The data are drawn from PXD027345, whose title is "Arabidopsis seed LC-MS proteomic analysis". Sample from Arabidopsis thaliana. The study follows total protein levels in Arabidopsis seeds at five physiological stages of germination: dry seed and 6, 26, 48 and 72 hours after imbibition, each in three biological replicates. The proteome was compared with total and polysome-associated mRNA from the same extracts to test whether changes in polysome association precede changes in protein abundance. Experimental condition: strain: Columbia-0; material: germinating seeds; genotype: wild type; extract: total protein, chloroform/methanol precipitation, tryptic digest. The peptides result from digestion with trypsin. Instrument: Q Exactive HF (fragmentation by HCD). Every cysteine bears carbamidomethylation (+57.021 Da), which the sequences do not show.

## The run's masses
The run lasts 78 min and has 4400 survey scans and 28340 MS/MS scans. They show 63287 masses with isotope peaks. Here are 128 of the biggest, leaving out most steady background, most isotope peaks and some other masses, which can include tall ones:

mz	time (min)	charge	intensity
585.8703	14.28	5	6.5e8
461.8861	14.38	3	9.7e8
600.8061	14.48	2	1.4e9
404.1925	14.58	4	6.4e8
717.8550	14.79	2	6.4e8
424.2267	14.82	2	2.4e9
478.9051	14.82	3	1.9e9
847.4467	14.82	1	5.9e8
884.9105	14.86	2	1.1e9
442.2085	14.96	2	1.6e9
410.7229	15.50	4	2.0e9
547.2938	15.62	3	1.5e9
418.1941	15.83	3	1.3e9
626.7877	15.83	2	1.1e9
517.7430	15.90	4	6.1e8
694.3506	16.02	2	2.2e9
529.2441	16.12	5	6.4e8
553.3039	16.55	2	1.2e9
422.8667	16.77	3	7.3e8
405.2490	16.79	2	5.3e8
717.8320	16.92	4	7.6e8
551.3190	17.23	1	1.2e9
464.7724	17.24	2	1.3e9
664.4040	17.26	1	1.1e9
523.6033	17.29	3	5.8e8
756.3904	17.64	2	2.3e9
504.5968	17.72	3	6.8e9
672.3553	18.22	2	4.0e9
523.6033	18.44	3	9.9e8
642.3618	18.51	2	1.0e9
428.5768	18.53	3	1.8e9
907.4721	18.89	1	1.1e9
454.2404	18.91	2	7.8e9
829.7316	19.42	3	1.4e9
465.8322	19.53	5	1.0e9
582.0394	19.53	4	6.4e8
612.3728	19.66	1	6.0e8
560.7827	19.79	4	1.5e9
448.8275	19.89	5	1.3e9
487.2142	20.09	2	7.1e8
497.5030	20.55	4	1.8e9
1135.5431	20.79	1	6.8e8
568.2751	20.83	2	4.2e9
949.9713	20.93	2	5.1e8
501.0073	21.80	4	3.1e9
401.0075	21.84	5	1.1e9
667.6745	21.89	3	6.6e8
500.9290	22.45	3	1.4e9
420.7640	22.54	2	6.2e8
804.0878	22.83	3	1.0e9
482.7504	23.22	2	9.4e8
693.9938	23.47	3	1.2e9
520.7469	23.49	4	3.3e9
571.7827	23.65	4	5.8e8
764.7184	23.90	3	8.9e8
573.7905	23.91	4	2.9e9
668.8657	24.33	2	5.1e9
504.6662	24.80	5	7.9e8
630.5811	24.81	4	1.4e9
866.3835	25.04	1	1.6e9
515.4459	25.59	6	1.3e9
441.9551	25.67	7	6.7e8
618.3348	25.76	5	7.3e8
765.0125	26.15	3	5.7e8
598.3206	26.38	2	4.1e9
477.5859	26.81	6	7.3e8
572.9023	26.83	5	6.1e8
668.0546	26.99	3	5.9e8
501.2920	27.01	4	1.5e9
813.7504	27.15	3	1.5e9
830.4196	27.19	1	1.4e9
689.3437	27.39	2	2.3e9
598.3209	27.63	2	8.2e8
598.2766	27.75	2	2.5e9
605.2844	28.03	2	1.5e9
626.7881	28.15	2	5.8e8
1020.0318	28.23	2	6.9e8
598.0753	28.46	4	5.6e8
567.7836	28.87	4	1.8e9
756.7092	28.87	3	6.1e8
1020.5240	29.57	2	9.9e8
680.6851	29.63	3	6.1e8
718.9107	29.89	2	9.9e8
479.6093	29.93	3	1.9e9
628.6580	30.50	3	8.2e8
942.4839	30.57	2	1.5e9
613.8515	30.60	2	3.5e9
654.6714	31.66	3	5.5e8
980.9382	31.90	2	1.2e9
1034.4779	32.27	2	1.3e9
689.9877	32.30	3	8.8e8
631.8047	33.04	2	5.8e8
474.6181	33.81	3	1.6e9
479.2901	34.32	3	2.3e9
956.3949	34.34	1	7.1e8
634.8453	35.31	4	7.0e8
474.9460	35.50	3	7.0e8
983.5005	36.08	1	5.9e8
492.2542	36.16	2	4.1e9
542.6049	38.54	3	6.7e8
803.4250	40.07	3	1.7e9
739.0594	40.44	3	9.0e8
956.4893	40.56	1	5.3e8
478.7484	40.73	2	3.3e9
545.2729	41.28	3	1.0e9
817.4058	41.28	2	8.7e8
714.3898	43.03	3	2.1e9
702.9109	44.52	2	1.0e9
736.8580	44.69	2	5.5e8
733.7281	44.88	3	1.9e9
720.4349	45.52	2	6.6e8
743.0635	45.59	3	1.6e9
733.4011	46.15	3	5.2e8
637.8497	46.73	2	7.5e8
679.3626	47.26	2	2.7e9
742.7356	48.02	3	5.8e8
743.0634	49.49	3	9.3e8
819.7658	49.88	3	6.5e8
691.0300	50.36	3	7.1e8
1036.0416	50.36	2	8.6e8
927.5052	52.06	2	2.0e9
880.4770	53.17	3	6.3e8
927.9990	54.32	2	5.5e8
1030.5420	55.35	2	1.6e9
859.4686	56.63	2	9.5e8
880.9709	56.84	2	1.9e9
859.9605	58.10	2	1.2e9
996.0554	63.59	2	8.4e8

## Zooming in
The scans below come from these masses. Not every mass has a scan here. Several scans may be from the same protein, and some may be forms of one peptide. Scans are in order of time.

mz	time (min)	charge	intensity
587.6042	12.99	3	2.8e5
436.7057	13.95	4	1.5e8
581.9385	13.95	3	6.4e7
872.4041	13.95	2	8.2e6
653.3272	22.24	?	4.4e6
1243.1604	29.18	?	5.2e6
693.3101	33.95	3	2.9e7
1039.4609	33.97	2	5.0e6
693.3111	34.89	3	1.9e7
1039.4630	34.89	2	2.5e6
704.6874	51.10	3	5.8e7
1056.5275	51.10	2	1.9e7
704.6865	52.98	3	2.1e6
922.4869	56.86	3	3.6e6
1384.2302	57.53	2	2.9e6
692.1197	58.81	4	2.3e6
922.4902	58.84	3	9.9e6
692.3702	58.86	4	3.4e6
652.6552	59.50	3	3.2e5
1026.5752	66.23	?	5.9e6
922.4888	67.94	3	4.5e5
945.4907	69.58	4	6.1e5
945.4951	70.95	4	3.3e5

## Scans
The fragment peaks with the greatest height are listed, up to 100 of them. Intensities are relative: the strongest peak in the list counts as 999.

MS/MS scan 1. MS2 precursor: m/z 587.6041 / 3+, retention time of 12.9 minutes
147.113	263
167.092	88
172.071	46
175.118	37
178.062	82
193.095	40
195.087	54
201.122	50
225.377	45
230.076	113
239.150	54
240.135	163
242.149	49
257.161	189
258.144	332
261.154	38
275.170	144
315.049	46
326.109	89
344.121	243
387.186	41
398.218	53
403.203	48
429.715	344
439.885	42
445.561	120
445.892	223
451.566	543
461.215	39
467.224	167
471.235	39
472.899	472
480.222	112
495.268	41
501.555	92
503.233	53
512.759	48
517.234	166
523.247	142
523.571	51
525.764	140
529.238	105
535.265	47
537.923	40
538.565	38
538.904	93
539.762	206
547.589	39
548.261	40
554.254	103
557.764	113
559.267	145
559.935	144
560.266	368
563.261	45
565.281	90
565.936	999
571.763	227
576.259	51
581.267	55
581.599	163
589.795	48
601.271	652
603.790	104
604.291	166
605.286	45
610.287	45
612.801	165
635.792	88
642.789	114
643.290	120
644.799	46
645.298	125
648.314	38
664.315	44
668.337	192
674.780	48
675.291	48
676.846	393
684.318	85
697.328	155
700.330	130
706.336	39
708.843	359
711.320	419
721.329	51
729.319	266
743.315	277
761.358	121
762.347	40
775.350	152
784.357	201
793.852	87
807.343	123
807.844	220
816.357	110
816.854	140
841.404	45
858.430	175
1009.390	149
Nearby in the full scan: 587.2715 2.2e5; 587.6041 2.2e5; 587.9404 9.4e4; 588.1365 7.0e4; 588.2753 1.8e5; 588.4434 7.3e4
What it could be: {"GGGGDPGRRFEDM[Oxidation]HQK at M+1": 0.65}
Ions assigned: 147.113 (y1); 275.170 (y2); 559.267 (y4); 708.843 (y11++); 172.071 (b3); 344.121 (b5); 601.271 (b12++); 674.780 (b13++); 743.315 (b14++); 807.343 (b15++); 257.161 (y2-H2O); 258.144 (y2-NH3); 495.268 (y4-CH4SO); 676.846 (y11-CH4SO++); 700.330 (y11-NH3++); 326.109 (b5-H2O); 565.936 (prec-CH4SO+++); 581.267 (prec-H2O+++); 581.599 (prec-NH3+++); 230.076 (internal GGD); 560.266 (y4 isotope); 807.844 (b15++ isotope)

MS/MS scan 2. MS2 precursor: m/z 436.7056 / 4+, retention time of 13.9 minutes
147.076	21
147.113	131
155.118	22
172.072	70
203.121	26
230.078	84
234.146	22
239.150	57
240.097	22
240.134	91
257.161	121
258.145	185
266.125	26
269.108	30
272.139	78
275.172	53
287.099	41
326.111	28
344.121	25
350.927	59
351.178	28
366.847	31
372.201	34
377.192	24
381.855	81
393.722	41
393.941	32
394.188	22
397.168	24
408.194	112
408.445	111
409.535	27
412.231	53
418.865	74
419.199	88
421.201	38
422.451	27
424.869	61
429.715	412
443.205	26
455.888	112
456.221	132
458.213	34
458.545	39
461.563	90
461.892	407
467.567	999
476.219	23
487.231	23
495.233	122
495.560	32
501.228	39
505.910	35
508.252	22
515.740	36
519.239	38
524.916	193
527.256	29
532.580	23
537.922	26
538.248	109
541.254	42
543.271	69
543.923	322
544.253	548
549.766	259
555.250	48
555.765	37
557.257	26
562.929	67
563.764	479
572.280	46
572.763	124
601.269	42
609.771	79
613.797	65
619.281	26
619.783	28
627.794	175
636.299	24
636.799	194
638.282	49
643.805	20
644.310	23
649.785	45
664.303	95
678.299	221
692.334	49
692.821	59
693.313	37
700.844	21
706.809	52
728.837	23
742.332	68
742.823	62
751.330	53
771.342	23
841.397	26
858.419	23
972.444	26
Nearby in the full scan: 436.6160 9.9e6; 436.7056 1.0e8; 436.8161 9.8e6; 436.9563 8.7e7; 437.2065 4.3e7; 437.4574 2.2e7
What it could be: {"GGGGDPGRRFEDMHQK": 0.99}
Ions assigned: 147.113 (y1); 275.172 (y2); 412.231 (y3); 543.271 (y4); 272.139 (y4++); 700.844 (y11++); 467.567 (y11+++); 505.910 (y12+++); 524.916 (y13+++); 393.941 (y13++++); 543.923 (y14+++); 408.194 (y14++++); 562.929 (y15+++); 422.451 (y15++++); 172.072 (b3); 344.121 (b5); 601.269 (b12++); 257.161 (y2-H2O); 258.145 (y2-NH3); 643.805 (y10-NH3++); 692.334 (y11-NH3++); 326.111 (b5-H2O); 230.078 (internal GGD); 287.099 (internal GGGD); 397.168 (internal MHQ); 394.188 (y13++++ isotope); 408.445 (y14++++ isotope); 544.253 (y14+++ isotope); 644.310 (y10-NH3++ isotope)

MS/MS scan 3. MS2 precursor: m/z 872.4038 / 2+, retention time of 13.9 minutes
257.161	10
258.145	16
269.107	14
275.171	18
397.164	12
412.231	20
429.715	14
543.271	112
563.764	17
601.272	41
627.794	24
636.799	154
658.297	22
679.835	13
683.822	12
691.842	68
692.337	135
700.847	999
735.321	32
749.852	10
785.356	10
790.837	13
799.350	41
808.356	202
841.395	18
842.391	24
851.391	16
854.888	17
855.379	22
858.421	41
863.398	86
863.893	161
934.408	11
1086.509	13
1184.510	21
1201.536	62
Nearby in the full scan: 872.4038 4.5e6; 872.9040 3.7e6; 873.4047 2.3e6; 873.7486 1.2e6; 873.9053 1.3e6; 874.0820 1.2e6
The same neutral mass as scan 2, at another charge and at about the same time. Recurring here: scan 2's b12++, y2, y3, y4 and y11++.
What it could be: {"GGGGDPGRRFEDMHQK": 0.90}
Ions assigned: 275.171 (y2); 412.231 (y3); 543.271 (y4); 658.297 (y5); 934.408 (y7); 700.847 (y11++); 1086.509 (b11); 1201.536 (b12); 601.272 (b12++); 735.321 (b14++); 799.350 (b15++); 257.161 (y2-H2O); 258.145 (y2-NH3); 691.842 (y11-H2O++); 692.337 (y11-NH3++); 749.852 (y12-NH3++); 1184.510 (b12-NH3); 790.837 (b15-NH3++); 863.398 (prec-H2O++); 863.893 (prec-NH3++); 269.107 (internal MH); 397.164 (internal MHQ)

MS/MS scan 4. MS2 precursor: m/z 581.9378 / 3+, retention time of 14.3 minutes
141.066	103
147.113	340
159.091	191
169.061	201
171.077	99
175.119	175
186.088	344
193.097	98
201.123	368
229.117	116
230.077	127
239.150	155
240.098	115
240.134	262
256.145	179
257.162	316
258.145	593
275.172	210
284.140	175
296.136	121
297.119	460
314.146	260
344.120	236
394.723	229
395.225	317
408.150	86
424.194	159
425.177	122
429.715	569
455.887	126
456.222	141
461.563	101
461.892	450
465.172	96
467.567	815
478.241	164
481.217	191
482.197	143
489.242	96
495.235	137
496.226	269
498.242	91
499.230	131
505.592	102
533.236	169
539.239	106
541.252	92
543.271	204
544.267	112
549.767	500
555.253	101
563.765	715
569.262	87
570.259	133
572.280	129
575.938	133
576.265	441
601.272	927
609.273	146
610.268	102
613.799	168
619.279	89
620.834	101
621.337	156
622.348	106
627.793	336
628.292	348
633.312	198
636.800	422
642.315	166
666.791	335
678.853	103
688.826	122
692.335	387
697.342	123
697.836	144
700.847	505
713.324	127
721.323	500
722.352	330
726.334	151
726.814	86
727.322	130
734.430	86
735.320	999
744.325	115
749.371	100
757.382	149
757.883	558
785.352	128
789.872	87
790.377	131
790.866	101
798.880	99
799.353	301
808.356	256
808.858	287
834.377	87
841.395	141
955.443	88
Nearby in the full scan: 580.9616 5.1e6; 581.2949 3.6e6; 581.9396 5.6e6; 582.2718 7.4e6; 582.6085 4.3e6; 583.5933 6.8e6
Same neutral mass as scan 3, at another charge and at about the same time. Shared peaks include that scan's b12++, b14++, b15++, y2, y4 and y11++.
What it could be: {"GGGGDPGRRFEDMHQK": 0.90}
Ions assigned: 147.113 (y1); 275.172 (y2); 543.271 (y4); 700.847 (y11++); 344.120 (b5); 601.272 (b12++); 666.791 (b13++); 735.320 (b14++); 799.353 (b15++); 257.162 (y2-H2O); 258.145 (y2-NH3); 692.335 (y11-NH3++); 726.814 (b14-NH3++); 575.938 (prec-H2O+++); 576.265 (prec-NH3+++); 230.077 (internal GGD); 727.322 (b14-NH3++ isotope)

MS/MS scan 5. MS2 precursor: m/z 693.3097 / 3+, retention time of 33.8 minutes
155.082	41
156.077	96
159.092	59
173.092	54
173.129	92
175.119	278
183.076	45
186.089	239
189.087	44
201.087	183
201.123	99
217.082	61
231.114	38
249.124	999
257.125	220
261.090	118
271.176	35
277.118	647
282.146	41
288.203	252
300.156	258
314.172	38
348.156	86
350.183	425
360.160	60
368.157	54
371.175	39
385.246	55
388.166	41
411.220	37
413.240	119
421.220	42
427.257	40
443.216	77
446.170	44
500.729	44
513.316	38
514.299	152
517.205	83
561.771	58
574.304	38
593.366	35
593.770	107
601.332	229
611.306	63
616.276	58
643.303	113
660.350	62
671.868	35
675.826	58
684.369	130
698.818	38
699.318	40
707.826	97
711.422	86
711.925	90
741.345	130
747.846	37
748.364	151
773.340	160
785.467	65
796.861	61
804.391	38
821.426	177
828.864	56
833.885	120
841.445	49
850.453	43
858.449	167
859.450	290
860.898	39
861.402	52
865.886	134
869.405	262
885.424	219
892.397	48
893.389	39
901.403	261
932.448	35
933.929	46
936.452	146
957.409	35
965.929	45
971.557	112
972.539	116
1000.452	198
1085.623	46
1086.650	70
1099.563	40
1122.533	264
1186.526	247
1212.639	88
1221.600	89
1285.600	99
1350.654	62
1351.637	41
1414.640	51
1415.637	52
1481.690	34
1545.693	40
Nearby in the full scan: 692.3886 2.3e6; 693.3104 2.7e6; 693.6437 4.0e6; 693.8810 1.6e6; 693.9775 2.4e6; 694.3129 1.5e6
What it could be: {"FEAGQMEVWDHM[Oxidation]SPELR": 0.99}
Ions assigned: 175.119 (y1); 288.203 (y2); 514.299 (y4); 601.332 (y5); 748.364 (y6); 885.424 (y7); 443.216 (y7++); 1000.452 (y8); 500.729 (y8++); 1186.526 (y9); 593.770 (y9++); 1285.600 (y10); 643.303 (y10++); 1414.640 (y11); 707.826 (y11++); 1545.693 (y12); 773.340 (y12++); 865.886 (y14++); 901.403 (y15++); 965.929 (y16++); 277.118 (b2); 348.156 (b3); 892.397 (b8); 271.176 (y2-NH3); 684.369 (y6-CH4SO); 821.426 (y7-CH4SO); 411.220 (y7-CH4SO++); 936.452 (y8-CH4SO); 1122.533 (y9-CH4SO); 561.771 (y9-CH4SO++); 1221.600 (y10-CH4SO); 611.306 (y10-CH4SO++); 675.826 (y11-CH4SO++); 698.818 (y11-H2O++); 699.318 (y11-NH3++); 1481.690 (y12-CH4SO); 741.345 (y12-CH4SO++); 828.864 (y13-NH3++); 833.885 (y14-CH4SO++); 869.405 (y15-CH4SO++); 933.929 (y16-CH4SO++); 957.409 (y16-NH3++); 249.124 (a2); 173.092 (internal EA-CO); 183.076 (internal EA-H2O); 186.089 (internal GQ); 201.087 (internal EA); 257.125 (internal AGQ); 261.090 (internal ME); 360.160 (internal MEV); 388.166 (internal AGQM); 446.170 (internal GQME); 159.092 (imm. W); 1415.637 (y11 isotope)

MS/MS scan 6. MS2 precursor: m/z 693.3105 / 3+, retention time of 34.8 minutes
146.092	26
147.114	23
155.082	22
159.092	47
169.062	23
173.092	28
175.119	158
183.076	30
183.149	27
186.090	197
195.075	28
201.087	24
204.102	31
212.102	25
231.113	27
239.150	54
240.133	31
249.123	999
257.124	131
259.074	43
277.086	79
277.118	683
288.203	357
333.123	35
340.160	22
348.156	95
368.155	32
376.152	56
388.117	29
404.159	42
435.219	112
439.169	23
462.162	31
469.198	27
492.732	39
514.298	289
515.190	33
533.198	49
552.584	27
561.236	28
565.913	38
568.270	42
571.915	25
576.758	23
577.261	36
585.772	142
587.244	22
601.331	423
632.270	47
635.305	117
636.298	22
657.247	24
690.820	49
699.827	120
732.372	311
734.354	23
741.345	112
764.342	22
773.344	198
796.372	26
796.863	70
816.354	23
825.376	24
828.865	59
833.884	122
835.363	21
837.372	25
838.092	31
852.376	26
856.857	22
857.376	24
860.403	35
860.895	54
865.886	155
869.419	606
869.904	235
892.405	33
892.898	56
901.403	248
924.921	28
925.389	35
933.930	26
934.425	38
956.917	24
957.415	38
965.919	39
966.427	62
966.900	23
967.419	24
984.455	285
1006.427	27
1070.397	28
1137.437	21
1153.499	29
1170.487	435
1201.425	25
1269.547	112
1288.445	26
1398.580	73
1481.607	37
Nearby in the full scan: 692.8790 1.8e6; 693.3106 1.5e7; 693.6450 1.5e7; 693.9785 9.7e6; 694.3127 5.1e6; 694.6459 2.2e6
The same precursor as scan 5. A modification may sit on another residue here, which would move the fragments between the two sites. Shared peaks include that scan's y1, y2, y4, y5, y12++, y14++, y15++ and y16++.
What it could be: {"FEAGQM[Oxidation]EVWDHMSPELR": 0.99}
Ions assigned: 175.119 (y1); 288.203 (y2); 514.298 (y4); 601.331 (y5); 732.372 (y6); 435.219 (y7++); 984.455 (y8); 492.732 (y8++); 585.772 (y9++); 635.305 (y10++); 699.827 (y11++); 773.344 (y12++); 837.372 (y13++); 865.886 (y14++); 901.403 (y15++); 965.919 (y16++); 277.118 (b2); 348.156 (b3); 1153.499 (y9-NH3); 577.261 (y9-NH3++); 690.820 (y11-H2O++); 741.345 (y12-CH4SO++); 764.342 (y12-H2O++); 828.865 (y13-NH3++); 833.884 (y14-CH4SO++); 857.376 (y14-NH3++); 892.405 (y15-H2O++); 892.898 (y15-NH3++); 933.930 (y16-CH4SO++); 956.917 (y16-H2O++); 957.415 (y16-NH3++); 249.123 (a2); 173.092 (internal EA-CO); 183.076 (internal EA-H2O); 201.087 (internal EA); 257.124 (internal AGQ); 259.074 (internal M[Oxidation]E-H2O); 277.086 (internal M[Oxidation]E); 333.123 (internal GQM[Oxidation]); 376.152 (internal M[Oxidation]EV); 404.159 (internal AGQM[Oxidation]); 439.169 (internal WDH); 462.162 (internal GQM[Oxidation]E); 159.092 (imm. W); 934.425 (y16-CH4SO++ isotope); 966.427 (y16++ isotope)

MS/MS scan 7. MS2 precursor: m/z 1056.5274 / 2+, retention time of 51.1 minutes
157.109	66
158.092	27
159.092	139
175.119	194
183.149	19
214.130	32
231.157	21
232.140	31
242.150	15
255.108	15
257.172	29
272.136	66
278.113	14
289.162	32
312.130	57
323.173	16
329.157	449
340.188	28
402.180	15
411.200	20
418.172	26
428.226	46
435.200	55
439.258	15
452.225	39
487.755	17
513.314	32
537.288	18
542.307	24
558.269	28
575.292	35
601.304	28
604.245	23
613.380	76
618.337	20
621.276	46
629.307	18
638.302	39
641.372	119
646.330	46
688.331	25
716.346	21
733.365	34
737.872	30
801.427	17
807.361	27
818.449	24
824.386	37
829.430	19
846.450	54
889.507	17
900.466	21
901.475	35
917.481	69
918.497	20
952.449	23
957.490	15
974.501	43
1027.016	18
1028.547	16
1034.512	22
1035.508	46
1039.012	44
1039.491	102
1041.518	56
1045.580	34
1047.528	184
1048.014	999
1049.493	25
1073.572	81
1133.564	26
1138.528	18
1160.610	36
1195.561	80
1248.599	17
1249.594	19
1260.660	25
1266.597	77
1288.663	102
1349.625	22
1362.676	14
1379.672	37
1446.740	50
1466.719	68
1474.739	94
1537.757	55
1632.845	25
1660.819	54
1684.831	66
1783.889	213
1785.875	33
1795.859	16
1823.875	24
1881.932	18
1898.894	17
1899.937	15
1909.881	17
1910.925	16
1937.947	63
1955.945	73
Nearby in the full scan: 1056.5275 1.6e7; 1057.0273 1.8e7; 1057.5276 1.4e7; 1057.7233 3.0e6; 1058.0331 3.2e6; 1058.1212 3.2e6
What it could be: {"RGDVFASLAGVSQWWYNR": 0.99}
Ions assigned: 175.119 (y1); 289.162 (y2); 452.225 (y3); 638.302 (y4); 824.386 (y5); 952.449 (y6); 1039.491 (y7); 1138.528 (y8); 1195.561 (y9); 1266.597 (y10); 1379.672 (y11); 1466.719 (y12); 1537.757 (y13); 1684.831 (y14); 1783.889 (y15); 1898.894 (y16); 1955.945 (y17); 214.130 (b2); 329.157 (b3); 428.226 (b4); 575.292 (b5); 646.330 (b6); 733.365 (b7); 846.450 (b8); 917.481 (b9); 974.501 (b10); 487.755 (b10++); 1073.572 (b11); 537.288 (b11++); 1160.610 (b12); 1288.663 (b13); 1474.739 (b14); 737.872 (b14++); 1660.819 (b15); 1823.875 (b16); 1937.947 (b17); 157.109 (y1-H2O); 158.092 (y1-NH3); 272.136 (y2-NH3); 435.200 (y3-NH3); 621.276 (y4-NH3); 807.361 (y5-NH3); 1248.599 (y10-H2O); 1249.594 (y10-NH3); 1362.676 (y11-NH3); 312.130 (b3-NH3); 411.200 (b4-NH3); 558.269 (b5-NH3); 629.307 (b6-NH3); 716.346 (b7-NH3); 829.430 (b8-NH3); 900.466 (b9-NH3); 957.490 (b10-NH3); 618.337 (a6); 818.449 (a8); 1045.580 (a11); 1260.660 (a13); 1446.740 (a14); 1047.528 (prec-H2O++); 1048.014 (prec-NH3++); 242.150 (internal LAG); 278.113 (internal YN); 402.180 (internal SQW); 159.092 (imm. W)

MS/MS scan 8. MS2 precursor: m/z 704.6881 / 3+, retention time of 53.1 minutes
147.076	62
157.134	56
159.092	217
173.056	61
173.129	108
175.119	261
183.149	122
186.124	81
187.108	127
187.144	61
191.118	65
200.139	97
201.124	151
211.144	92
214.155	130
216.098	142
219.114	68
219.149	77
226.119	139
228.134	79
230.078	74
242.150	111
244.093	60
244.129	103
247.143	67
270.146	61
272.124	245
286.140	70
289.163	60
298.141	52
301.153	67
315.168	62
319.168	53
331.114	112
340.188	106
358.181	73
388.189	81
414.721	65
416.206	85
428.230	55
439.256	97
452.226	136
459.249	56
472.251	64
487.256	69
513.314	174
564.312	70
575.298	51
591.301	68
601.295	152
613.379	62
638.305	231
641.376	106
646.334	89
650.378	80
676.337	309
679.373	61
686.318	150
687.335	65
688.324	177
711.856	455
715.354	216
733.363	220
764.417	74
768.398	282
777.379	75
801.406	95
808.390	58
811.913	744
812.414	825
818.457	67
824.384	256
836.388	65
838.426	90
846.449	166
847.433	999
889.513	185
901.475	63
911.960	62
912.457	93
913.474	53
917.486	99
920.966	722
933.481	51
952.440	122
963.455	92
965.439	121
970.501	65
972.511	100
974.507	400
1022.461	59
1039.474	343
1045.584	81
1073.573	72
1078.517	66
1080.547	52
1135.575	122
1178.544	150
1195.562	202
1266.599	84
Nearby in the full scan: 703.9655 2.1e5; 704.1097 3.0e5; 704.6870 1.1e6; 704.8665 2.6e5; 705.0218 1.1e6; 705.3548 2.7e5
What it could be: no peptide assigned

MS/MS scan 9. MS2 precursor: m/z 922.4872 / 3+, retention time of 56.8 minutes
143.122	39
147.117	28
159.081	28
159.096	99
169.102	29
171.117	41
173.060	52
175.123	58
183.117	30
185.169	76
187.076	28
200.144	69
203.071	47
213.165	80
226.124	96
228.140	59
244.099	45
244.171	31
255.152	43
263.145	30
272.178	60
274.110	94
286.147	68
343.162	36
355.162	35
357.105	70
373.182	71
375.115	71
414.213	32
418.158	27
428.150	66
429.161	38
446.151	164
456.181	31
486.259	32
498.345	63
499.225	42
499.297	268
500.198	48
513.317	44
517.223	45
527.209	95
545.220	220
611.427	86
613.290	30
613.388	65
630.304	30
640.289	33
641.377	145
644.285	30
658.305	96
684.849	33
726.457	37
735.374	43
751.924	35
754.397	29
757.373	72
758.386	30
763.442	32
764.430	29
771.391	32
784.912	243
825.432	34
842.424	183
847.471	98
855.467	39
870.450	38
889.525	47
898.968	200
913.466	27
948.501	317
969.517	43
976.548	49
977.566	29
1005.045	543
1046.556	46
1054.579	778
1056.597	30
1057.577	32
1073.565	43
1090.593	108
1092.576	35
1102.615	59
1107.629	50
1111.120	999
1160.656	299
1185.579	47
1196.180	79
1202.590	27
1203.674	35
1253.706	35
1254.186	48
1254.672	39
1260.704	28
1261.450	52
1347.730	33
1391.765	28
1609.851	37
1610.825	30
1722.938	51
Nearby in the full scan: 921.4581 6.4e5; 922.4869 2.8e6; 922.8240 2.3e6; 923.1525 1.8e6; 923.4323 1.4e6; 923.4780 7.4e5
What it could be: {"GDSDAVIVIVLDVTNRENQLDQVPR": 0.99}
Ions assigned: 499.297 (y4); 855.467 (y7); 684.849 (y11++); 735.374 (y12++); 784.912 (y13++); 842.424 (y14++); 948.501 (y16++); 1005.045 (y17++); 1054.579 (y18++); 1111.120 (y19++); 1160.656 (y20++); 1196.180 (y21++); 375.115 (b4); 446.151 (b5); 545.220 (b6); 658.305 (b7); 757.373 (b8); 870.450 (b9); 969.517 (b10); 898.968 (b17++); 1102.615 (y19-NH3++); 357.105 (b4-H2O); 527.209 (b6-H2O); 640.289 (b7-H2O); 418.158 (a5); 517.223 (a6); 343.162 (internal DQV)

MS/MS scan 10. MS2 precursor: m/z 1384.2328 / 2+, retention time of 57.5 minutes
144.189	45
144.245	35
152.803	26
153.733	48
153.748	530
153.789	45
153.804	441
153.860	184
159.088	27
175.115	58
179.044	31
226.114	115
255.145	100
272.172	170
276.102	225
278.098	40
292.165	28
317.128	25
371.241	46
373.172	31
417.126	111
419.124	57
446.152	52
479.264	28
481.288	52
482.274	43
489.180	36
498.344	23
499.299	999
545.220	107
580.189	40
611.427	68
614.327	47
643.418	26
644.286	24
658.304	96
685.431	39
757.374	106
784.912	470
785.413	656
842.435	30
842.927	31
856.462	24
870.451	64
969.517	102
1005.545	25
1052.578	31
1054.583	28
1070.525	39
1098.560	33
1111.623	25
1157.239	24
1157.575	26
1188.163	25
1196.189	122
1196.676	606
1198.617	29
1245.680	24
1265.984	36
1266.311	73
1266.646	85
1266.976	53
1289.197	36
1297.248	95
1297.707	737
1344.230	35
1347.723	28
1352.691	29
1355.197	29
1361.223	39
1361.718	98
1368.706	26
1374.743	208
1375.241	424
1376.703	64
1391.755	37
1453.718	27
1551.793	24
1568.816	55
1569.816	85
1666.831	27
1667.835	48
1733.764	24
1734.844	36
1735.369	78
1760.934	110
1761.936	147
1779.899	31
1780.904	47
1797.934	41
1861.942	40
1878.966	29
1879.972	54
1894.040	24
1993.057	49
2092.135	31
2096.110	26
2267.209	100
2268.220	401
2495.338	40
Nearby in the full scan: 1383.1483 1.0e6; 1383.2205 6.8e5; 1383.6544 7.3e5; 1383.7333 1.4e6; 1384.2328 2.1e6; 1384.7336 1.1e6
What it could be: {"GDSDAVIVIVLDVTN[Deamidated]RENQLDQVPR at M+1": 0.35, "GDSDAVIVIVLDVTNRENQLDQVPR at M+2": 0.30, "GDSDAVIVIVLDVTNRENQ[Deamidated]LDQVPR at M+1": 0.20}
Deamidation and a 13C precursor both add about 1 Da.
Ions assigned (first sequence): 272.172 (y2); 371.241 (y3); 499.299 (y4); 614.327 (y5); 1098.560 (y9); 1569.816 (y13); 785.413 (y13++); 842.927 (y14++); 1005.545 (y17++); 1111.623 (y19++); 1196.676 (y21++); 1297.707 (y23++); 1355.197 (y24++); 446.152 (b5); 545.220 (b6); 658.304 (b7); 757.374 (b8); 870.451 (b9); 969.517 (b10); 1797.934 (b17); 1198.617 (b22++); 255.145 (y2-NH3); 481.288 (y4-H2O); 482.274 (y4-NH3); 1453.718 (y12-NH3); 1551.793 (y13-H2O); 1666.831 (y14-H2O); 1878.966 (y16-H2O); 1879.972 (y16-NH3); 1993.057 (y17-NH3); 2092.135 (y18-NH3); 1188.163 (y21-NH3++); 1245.680 (y22-NH3++); 1289.197 (y23-NH3++); 1779.899 (b17-H2O); 1780.904 (b17-NH3); 373.172 (internal SDAV); 1667.835 (y14-H2O isotope)

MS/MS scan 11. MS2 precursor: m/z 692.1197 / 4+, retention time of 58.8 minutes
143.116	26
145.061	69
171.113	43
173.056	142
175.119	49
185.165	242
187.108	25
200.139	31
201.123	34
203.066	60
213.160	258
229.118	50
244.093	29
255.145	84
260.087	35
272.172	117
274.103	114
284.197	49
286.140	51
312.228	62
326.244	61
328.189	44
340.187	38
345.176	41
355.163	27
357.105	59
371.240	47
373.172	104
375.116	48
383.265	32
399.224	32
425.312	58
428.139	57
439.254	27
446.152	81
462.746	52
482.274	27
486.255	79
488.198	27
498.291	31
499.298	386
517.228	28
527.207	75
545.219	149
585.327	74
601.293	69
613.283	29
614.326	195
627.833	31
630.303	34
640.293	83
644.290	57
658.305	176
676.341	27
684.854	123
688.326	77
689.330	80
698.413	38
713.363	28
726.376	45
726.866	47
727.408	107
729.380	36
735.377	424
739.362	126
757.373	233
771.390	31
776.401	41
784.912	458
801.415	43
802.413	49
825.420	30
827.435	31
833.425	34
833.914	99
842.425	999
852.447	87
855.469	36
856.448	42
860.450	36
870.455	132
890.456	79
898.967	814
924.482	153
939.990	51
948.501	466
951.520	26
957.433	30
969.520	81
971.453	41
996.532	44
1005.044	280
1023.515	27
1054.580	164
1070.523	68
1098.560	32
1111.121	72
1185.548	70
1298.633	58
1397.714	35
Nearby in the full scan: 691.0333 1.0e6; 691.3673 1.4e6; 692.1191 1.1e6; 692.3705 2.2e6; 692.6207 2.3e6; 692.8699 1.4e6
Same neutral mass as scan 9, in a different charge state, but 2 min later. Recurring here: scan 9's y11++, y12++, y13++, y14++, y16++, y17++, y18++ and y19++.
What it could be: {"GDSDAVIVIVLDVTNRENQLDQVPR": 0.99}
Ions assigned: 175.119 (y1); 272.172 (y2); 371.240 (y3); 499.298 (y4); 614.326 (y5); 727.408 (y6); 855.469 (y7); 1098.560 (y9); 627.833 (y10++); 684.854 (y11++); 735.377 (y12++); 784.912 (y13++); 842.425 (y14++); 948.501 (y16++); 1005.044 (y17++); 1054.580 (y18++); 1111.121 (y19++); 173.056 (b2); 260.087 (b3); 375.116 (b4); 446.152 (b5); 545.219 (b6); 658.305 (b7); 757.373 (b8); 870.455 (b9); 969.520 (b10); 898.967 (b17++); 255.145 (y2-NH3); 482.274 (y4-NH3); 676.341 (y11-NH3++); 726.376 (y12-H2O++); 726.866 (y12-NH3++); 776.401 (y13-NH3++); 833.425 (y14-H2O++); 833.914 (y14-NH3++); 939.990 (y16-NH3++); 996.532 (y17-NH3++); 357.105 (b4-H2O); 428.139 (b5-H2O); 527.207 (b6-H2O); 640.293 (b7-H2O); 739.362 (b8-H2O); 852.447 (b9-H2O); 951.520 (b10-H2O); 890.456 (b17-NH3++); 145.061 (a2); 517.228 (a6); 729.380 (a8); 171.113 (internal AV); 185.165 (internal VI-CO); 201.123 (internal VT); 203.066 (internal DS); 213.160 (internal VI); 229.118 (internal LD); 244.093 (internal EN); 274.103 (internal SDA); 284.197 (internal AVI); 286.140 (internal DAV); 312.228 (internal VIV); 326.244 (internal IVI); 328.189 (internal VLD); 373.172 (internal SDAV); 383.265 (internal AVIV); 399.224 (internal DAVI); 425.312 (internal VIVI)

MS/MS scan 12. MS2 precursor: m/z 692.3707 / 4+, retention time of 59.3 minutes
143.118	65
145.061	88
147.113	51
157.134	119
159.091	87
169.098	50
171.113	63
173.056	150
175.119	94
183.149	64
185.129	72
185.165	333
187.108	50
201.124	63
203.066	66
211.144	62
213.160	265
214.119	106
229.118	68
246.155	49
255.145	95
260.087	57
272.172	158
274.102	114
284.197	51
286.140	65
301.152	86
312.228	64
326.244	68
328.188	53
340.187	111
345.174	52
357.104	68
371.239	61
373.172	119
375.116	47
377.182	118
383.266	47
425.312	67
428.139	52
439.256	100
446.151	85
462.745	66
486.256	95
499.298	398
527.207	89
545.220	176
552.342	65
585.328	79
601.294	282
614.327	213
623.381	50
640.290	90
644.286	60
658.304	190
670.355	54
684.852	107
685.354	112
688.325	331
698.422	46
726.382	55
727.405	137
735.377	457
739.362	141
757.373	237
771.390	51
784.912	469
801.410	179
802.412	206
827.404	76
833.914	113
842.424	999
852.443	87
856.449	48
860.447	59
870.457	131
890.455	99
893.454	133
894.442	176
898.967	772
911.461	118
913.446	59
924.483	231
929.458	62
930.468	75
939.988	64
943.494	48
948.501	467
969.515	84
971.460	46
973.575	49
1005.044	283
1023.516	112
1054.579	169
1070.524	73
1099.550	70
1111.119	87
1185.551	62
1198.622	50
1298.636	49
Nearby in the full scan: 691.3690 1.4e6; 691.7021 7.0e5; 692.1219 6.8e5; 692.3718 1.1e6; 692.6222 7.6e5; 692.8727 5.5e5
What it could be: {"GDSDAVIVIVLDVTNRENQLDQVPR at M+1": 0.99}
Ions assigned: 175.119 (y1); 272.172 (y2); 371.239 (y3); 499.298 (y4); 614.327 (y5); 727.405 (y6); 684.852 (y11++); 735.377 (y12++); 784.912 (y13++); 842.424 (y14++); 948.501 (y16++); 1005.044 (y17++); 1054.579 (y18++); 1111.119 (y19++); 173.056 (b2); 260.087 (b3); 375.116 (b4); 446.151 (b5); 545.220 (b6); 658.304 (b7); 757.373 (b8); 870.457 (b9); 898.967 (b17++); 255.145 (y2-NH3); 833.914 (y14-NH3++); 939.988 (y16-NH3++); 357.104 (b4-H2O); 428.139 (b5-H2O); 527.207 (b6-H2O); 640.290 (b7-H2O); 739.362 (b8-H2O); 852.443 (b9-H2O); 890.455 (b17-NH3++); 145.061 (a2); 143.118 (internal AV-CO); 171.113 (internal AV); 185.165 (internal VI-CO); 201.124 (internal VT); 203.066 (internal DS); 213.160 (internal VI); 229.118 (internal LD); 274.102 (internal SDA); 284.197 (internal AVI); 286.140 (internal DAV); 312.228 (internal VIV); 326.244 (internal IVI); 328.188 (internal VLD); 373.172 (internal SDAV); 383.266 (internal AVIV); 425.312 (internal VIVI); 685.354 (y11++ isotope)

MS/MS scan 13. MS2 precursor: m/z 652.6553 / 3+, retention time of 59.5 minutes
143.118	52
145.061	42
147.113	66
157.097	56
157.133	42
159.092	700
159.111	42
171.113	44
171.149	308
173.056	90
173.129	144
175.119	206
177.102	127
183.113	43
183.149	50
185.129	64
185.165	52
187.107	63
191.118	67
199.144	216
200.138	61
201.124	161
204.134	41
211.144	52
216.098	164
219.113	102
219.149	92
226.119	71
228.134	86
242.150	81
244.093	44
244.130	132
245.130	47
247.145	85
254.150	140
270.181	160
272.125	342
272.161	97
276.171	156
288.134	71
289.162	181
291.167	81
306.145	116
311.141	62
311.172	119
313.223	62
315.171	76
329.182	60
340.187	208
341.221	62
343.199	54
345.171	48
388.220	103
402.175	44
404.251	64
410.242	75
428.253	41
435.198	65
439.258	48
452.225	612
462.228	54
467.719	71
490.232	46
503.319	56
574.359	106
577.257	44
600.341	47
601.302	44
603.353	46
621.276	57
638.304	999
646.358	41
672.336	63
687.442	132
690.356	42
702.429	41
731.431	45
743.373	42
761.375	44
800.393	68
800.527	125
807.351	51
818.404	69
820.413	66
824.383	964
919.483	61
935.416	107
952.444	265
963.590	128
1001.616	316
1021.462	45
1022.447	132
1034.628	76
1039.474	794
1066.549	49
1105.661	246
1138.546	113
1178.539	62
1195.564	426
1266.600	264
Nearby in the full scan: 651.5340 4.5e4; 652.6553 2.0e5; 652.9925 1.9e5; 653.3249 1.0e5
Against scan 7, this peptide measures about 156.10 Da lighter. The peaks in common include scan 7's y3, y4, y5, y6, y7, y8, y9 and y10. Moved by the same mass: that scan's b3 to 173.056 (b2 here), b4 to 272.125 (b3 here), b6 to 490.232 (b5 here), b7 to 577.257 (b6 here), b10 to 818.404 (b9 here).
What it could be: {"GDVFASLAGVSQWWYNR": 0.99}
Ions assigned: 175.119 (y1); 289.162 (y2); 452.225 (y3); 638.304 (y4); 824.383 (y5); 952.444 (y6); 1039.474 (y7); 1138.546 (y8); 1195.564 (y9); 1266.600 (y10); 173.056 (b2); 272.125 (b3); 490.232 (b5); 577.257 (b6); 818.404 (b9); 435.198 (y3-NH3); 621.276 (y4-NH3); 311.141 (y4-NH3++); 807.351 (y5-NH3); 935.416 (y6-NH3); 1021.462 (y7-H2O); 1022.447 (y7-NH3); 1178.539 (y9-NH3); 672.336 (b7-H2O); 743.373 (b8-H2O); 800.393 (b9-H2O); 145.061 (a2); 244.130 (a3); 157.097 (internal GV); 157.133 (internal LA-CO); 173.129 (internal SL-CO); 183.113 (internal SL-H2O); 185.129 (internal LA); 187.107 (internal VS); 191.118 (internal FA-CO); 201.124 (internal SL); 216.098 (internal SQ); 219.113 (internal FA); 219.149 (internal VF-CO); 228.134 (internal AGV); 242.150 (internal LAG); 247.145 (internal VF); 254.150 (internal ASL-H2O); 272.161 (internal ASL); 288.134 (internal FAS-H2O); 306.145 (internal FAS); 329.182 (internal SLAG); 341.221 (internal LAGV); 343.199 (internal ASLA); 402.175 (internal SQW); 159.092 (imm. W)

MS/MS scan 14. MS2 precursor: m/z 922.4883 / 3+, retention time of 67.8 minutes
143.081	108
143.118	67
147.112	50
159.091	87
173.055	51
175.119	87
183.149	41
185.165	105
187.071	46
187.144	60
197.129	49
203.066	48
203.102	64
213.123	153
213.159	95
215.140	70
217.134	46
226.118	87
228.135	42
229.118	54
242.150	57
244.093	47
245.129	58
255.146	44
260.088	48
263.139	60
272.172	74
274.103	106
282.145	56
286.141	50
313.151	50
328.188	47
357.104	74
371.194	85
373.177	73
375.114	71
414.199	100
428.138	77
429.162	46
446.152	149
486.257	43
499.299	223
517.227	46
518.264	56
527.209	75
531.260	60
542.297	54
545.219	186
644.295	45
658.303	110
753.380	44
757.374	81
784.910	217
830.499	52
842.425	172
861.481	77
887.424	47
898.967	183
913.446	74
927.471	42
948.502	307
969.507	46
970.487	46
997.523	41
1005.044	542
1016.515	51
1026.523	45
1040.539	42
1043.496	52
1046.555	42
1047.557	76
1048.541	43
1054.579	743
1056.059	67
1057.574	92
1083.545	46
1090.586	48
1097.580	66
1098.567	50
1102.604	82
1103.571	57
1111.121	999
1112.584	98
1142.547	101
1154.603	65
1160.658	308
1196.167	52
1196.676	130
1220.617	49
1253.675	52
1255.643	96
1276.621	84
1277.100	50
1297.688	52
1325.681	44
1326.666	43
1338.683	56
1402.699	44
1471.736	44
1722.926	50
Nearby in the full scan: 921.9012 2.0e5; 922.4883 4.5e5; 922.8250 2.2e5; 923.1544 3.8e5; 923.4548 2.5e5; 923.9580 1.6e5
Same precursor as scan 9, but 11 min later. The peaks in common include scan 9's y13++, y14++, y16++, y17++, y18++, y19++, y20++ and y21++.
What it could be: {"GDSDAVIVIVLDVTNRENQLDQVPR": 0.99}
Ions assigned: 175.119 (y1); 272.172 (y2); 499.299 (y4); 1098.567 (y9); 784.910 (y13++); 842.425 (y14++); 948.502 (y16++); 1005.044 (y17++); 1054.579 (y18++); 1111.121 (y19++); 1160.658 (y20++); 1196.167 (y21++); 1253.675 (y22++); 173.055 (b2); 260.088 (b3); 375.114 (b4); 446.152 (b5); 545.219 (b6); 658.303 (b7); 757.374 (b8); 898.967 (b17++); 255.146 (y2-NH3); 1102.604 (y19-NH3++); 357.104 (b4-H2O); 428.138 (b5-H2O); 527.209 (b6-H2O); 517.227 (a6); 185.165 (internal VI-CO); 187.071 (internal DA); 197.129 (internal VP); 203.066 (internal DS); 213.159 (internal VI); 228.135 (internal QV); 229.118 (internal LD); 242.150 (internal QL); 244.093 (internal EN); 274.103 (internal SDA); 286.141 (internal DAV); 328.188 (internal VLD); 1196.676 (y21++ isotope)

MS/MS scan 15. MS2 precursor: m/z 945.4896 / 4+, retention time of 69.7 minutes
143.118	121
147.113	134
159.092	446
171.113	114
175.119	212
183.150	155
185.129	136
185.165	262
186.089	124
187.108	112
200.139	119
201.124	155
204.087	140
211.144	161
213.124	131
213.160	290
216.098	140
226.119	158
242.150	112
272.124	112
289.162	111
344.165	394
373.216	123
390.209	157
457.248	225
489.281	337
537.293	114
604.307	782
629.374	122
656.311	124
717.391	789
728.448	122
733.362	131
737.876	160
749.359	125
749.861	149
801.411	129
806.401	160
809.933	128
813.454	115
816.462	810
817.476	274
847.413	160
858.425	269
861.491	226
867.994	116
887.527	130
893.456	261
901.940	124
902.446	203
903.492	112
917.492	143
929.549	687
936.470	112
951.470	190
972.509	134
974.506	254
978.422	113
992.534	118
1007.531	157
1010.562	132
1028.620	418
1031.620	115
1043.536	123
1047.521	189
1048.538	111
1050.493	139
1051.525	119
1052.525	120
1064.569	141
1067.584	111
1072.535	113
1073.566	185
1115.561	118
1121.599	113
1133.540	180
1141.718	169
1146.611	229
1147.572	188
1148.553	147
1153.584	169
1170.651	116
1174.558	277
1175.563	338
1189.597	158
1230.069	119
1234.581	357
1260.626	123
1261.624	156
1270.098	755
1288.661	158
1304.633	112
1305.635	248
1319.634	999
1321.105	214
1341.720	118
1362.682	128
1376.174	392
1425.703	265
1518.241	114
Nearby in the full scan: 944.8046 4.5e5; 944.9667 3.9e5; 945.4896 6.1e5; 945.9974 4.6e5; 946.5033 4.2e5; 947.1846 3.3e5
Relative to scan 7, the neutral mass is about 1666.89 Da heavier. Shared peaks include scan 7's b9, b10, b11, b11++, b13, b14++, y1 and y2.
What it could be: {"RGDVFASLAGVSQWWYNRGDSDAVIVIVLDVTNR": 0.99}
Ions assigned: 175.119 (y1); 289.162 (y2); 390.209 (y3); 489.281 (y4); 604.307 (y5); 717.391 (y6); 816.462 (y7); 929.549 (y8); 1028.620 (y9); 733.362 (b7); 917.492 (b9); 974.506 (b10); 1073.566 (b11); 537.293 (b11++); 1288.661 (b13); 737.876 (b14++); 1047.521 (b18++); 1133.540 (b20++); 1234.581 (b22++); 1270.098 (b23++); 1319.634 (b24++); 1376.174 (b25++); 1425.703 (b26++); 143.118 (internal AV-CO); 171.113 (internal AV); 185.129 (internal LA); 185.165 (internal VI-CO); 187.108 (internal VS); 201.124 (internal SL); 213.160 (internal VI); 216.098 (internal SQ); 242.150 (internal LAG); 272.124 (internal GDV); 159.092 (imm. W)

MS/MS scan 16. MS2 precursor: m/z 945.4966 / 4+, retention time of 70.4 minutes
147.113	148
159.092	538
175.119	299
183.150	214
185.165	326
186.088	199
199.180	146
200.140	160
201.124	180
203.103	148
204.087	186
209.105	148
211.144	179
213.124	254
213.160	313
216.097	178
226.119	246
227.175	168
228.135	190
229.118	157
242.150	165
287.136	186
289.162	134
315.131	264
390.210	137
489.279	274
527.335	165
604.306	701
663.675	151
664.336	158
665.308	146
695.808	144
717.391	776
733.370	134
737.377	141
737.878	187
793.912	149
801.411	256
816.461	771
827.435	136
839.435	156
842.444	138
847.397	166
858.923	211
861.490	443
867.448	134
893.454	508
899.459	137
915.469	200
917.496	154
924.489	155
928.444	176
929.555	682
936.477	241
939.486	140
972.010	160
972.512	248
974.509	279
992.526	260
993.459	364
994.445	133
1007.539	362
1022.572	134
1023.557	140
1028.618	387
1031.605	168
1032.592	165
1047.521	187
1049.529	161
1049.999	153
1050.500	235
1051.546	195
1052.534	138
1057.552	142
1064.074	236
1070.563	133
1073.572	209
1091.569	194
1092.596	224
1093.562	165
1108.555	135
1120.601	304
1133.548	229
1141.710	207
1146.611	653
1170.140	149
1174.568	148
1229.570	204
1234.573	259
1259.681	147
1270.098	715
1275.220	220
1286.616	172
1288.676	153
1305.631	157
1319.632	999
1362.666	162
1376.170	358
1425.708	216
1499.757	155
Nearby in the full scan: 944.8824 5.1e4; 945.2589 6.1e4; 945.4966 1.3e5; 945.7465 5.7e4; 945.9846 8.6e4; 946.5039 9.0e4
Same precursor as scan 15. Recurring here: that scan's y2, y3, y4, y5, y6, y7, y8 and y9.
What it could be: {"RGDVFASLAGVSQWWYNRGDSDAVIVIVLDVTNR": 0.90}
Ions assigned: 175.119 (y1); 289.162 (y2); 390.210 (y3); 489.279 (y4); 604.306 (y5); 717.391 (y6); 816.461 (y7); 929.555 (y8); 1028.618 (y9); 1141.710 (y10); 733.370 (b7); 917.496 (b9); 974.509 (b10); 1073.572 (b11); 1288.676 (b13); 737.878 (b14++); 1047.521 (b18++); 1133.548 (b20++); 1234.573 (b22++); 1270.098 (b23++); 1319.632 (b24++); 1376.170 (b25++); 1425.708 (b26++); 1051.546 (y19-NH3++); 228.135 (internal AGV); 242.150 (internal LAG); 159.092 (imm. W)

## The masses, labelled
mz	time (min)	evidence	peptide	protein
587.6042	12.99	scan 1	GGGGDPGRRFEDM[Oxidation]HQK at M+1 (uncertain)	CRD, if the peptide is right
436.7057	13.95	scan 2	GGGGDPGRRFEDMHQK	CRD
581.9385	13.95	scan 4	GGGGDPGRRFEDMHQK	CRD
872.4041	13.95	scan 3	GGGGDPGRRFEDMHQK	CRD
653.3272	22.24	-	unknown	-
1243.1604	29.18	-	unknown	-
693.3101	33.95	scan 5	FEAGQMEVWDHM[Oxidation]SPELR	CRD
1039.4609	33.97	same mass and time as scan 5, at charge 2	FEAGQMEVWDHM[Oxidation]SPELR	CRD
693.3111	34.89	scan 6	FEAGQM[Oxidation]EVWDHMSPELR	CRD
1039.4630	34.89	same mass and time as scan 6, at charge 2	FEAGQM[Oxidation]EVWDHMSPELR	CRD
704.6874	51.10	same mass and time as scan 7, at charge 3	RGDVFASLAGVSQWWYNR	CRD
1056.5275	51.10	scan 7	RGDVFASLAGVSQWWYNR	CRD
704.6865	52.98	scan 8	unknown	-
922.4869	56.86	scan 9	GDSDAVIVIVLDVTNRENQLDQVPR	CRD
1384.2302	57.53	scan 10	GDSDAVIVIVLDVTN[Deamidated]RENQLDQVPR at M+1 (uncertain)	CRD
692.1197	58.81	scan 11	GDSDAVIVIVLDVTNRENQLDQVPR	CRD
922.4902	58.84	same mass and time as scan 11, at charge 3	GDSDAVIVIVLDVTNRENQLDQVPR	CRD
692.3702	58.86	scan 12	GDSDAVIVIVLDVTNRENQLDQVPR at M+1	CRD
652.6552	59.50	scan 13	GDVFASLAGVSQWWYNR	CRD
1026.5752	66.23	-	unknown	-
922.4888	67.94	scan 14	GDSDAVIVIVLDVTNRENQLDQVPR	CRD
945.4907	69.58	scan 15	RGDVFASLAGVSQWWYNRGDSDAVIVIVLDVTNR	CRD
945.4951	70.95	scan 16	RGDVFASLAGVSQWWYNRGDSDAVIVIVLDVTNR	CRD

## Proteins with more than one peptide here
- Scans 2, 3, 4, 5, 6, 7, 9, 10, 11, 12, 13, 14, 15 and 16: 6 peptides of 12S seed storage protein CRD (CRD, Q9ZWA9). These scans cover residues 52-68, 126-141 and 147-189 of its 451 residues. Scan 1 may belong here too.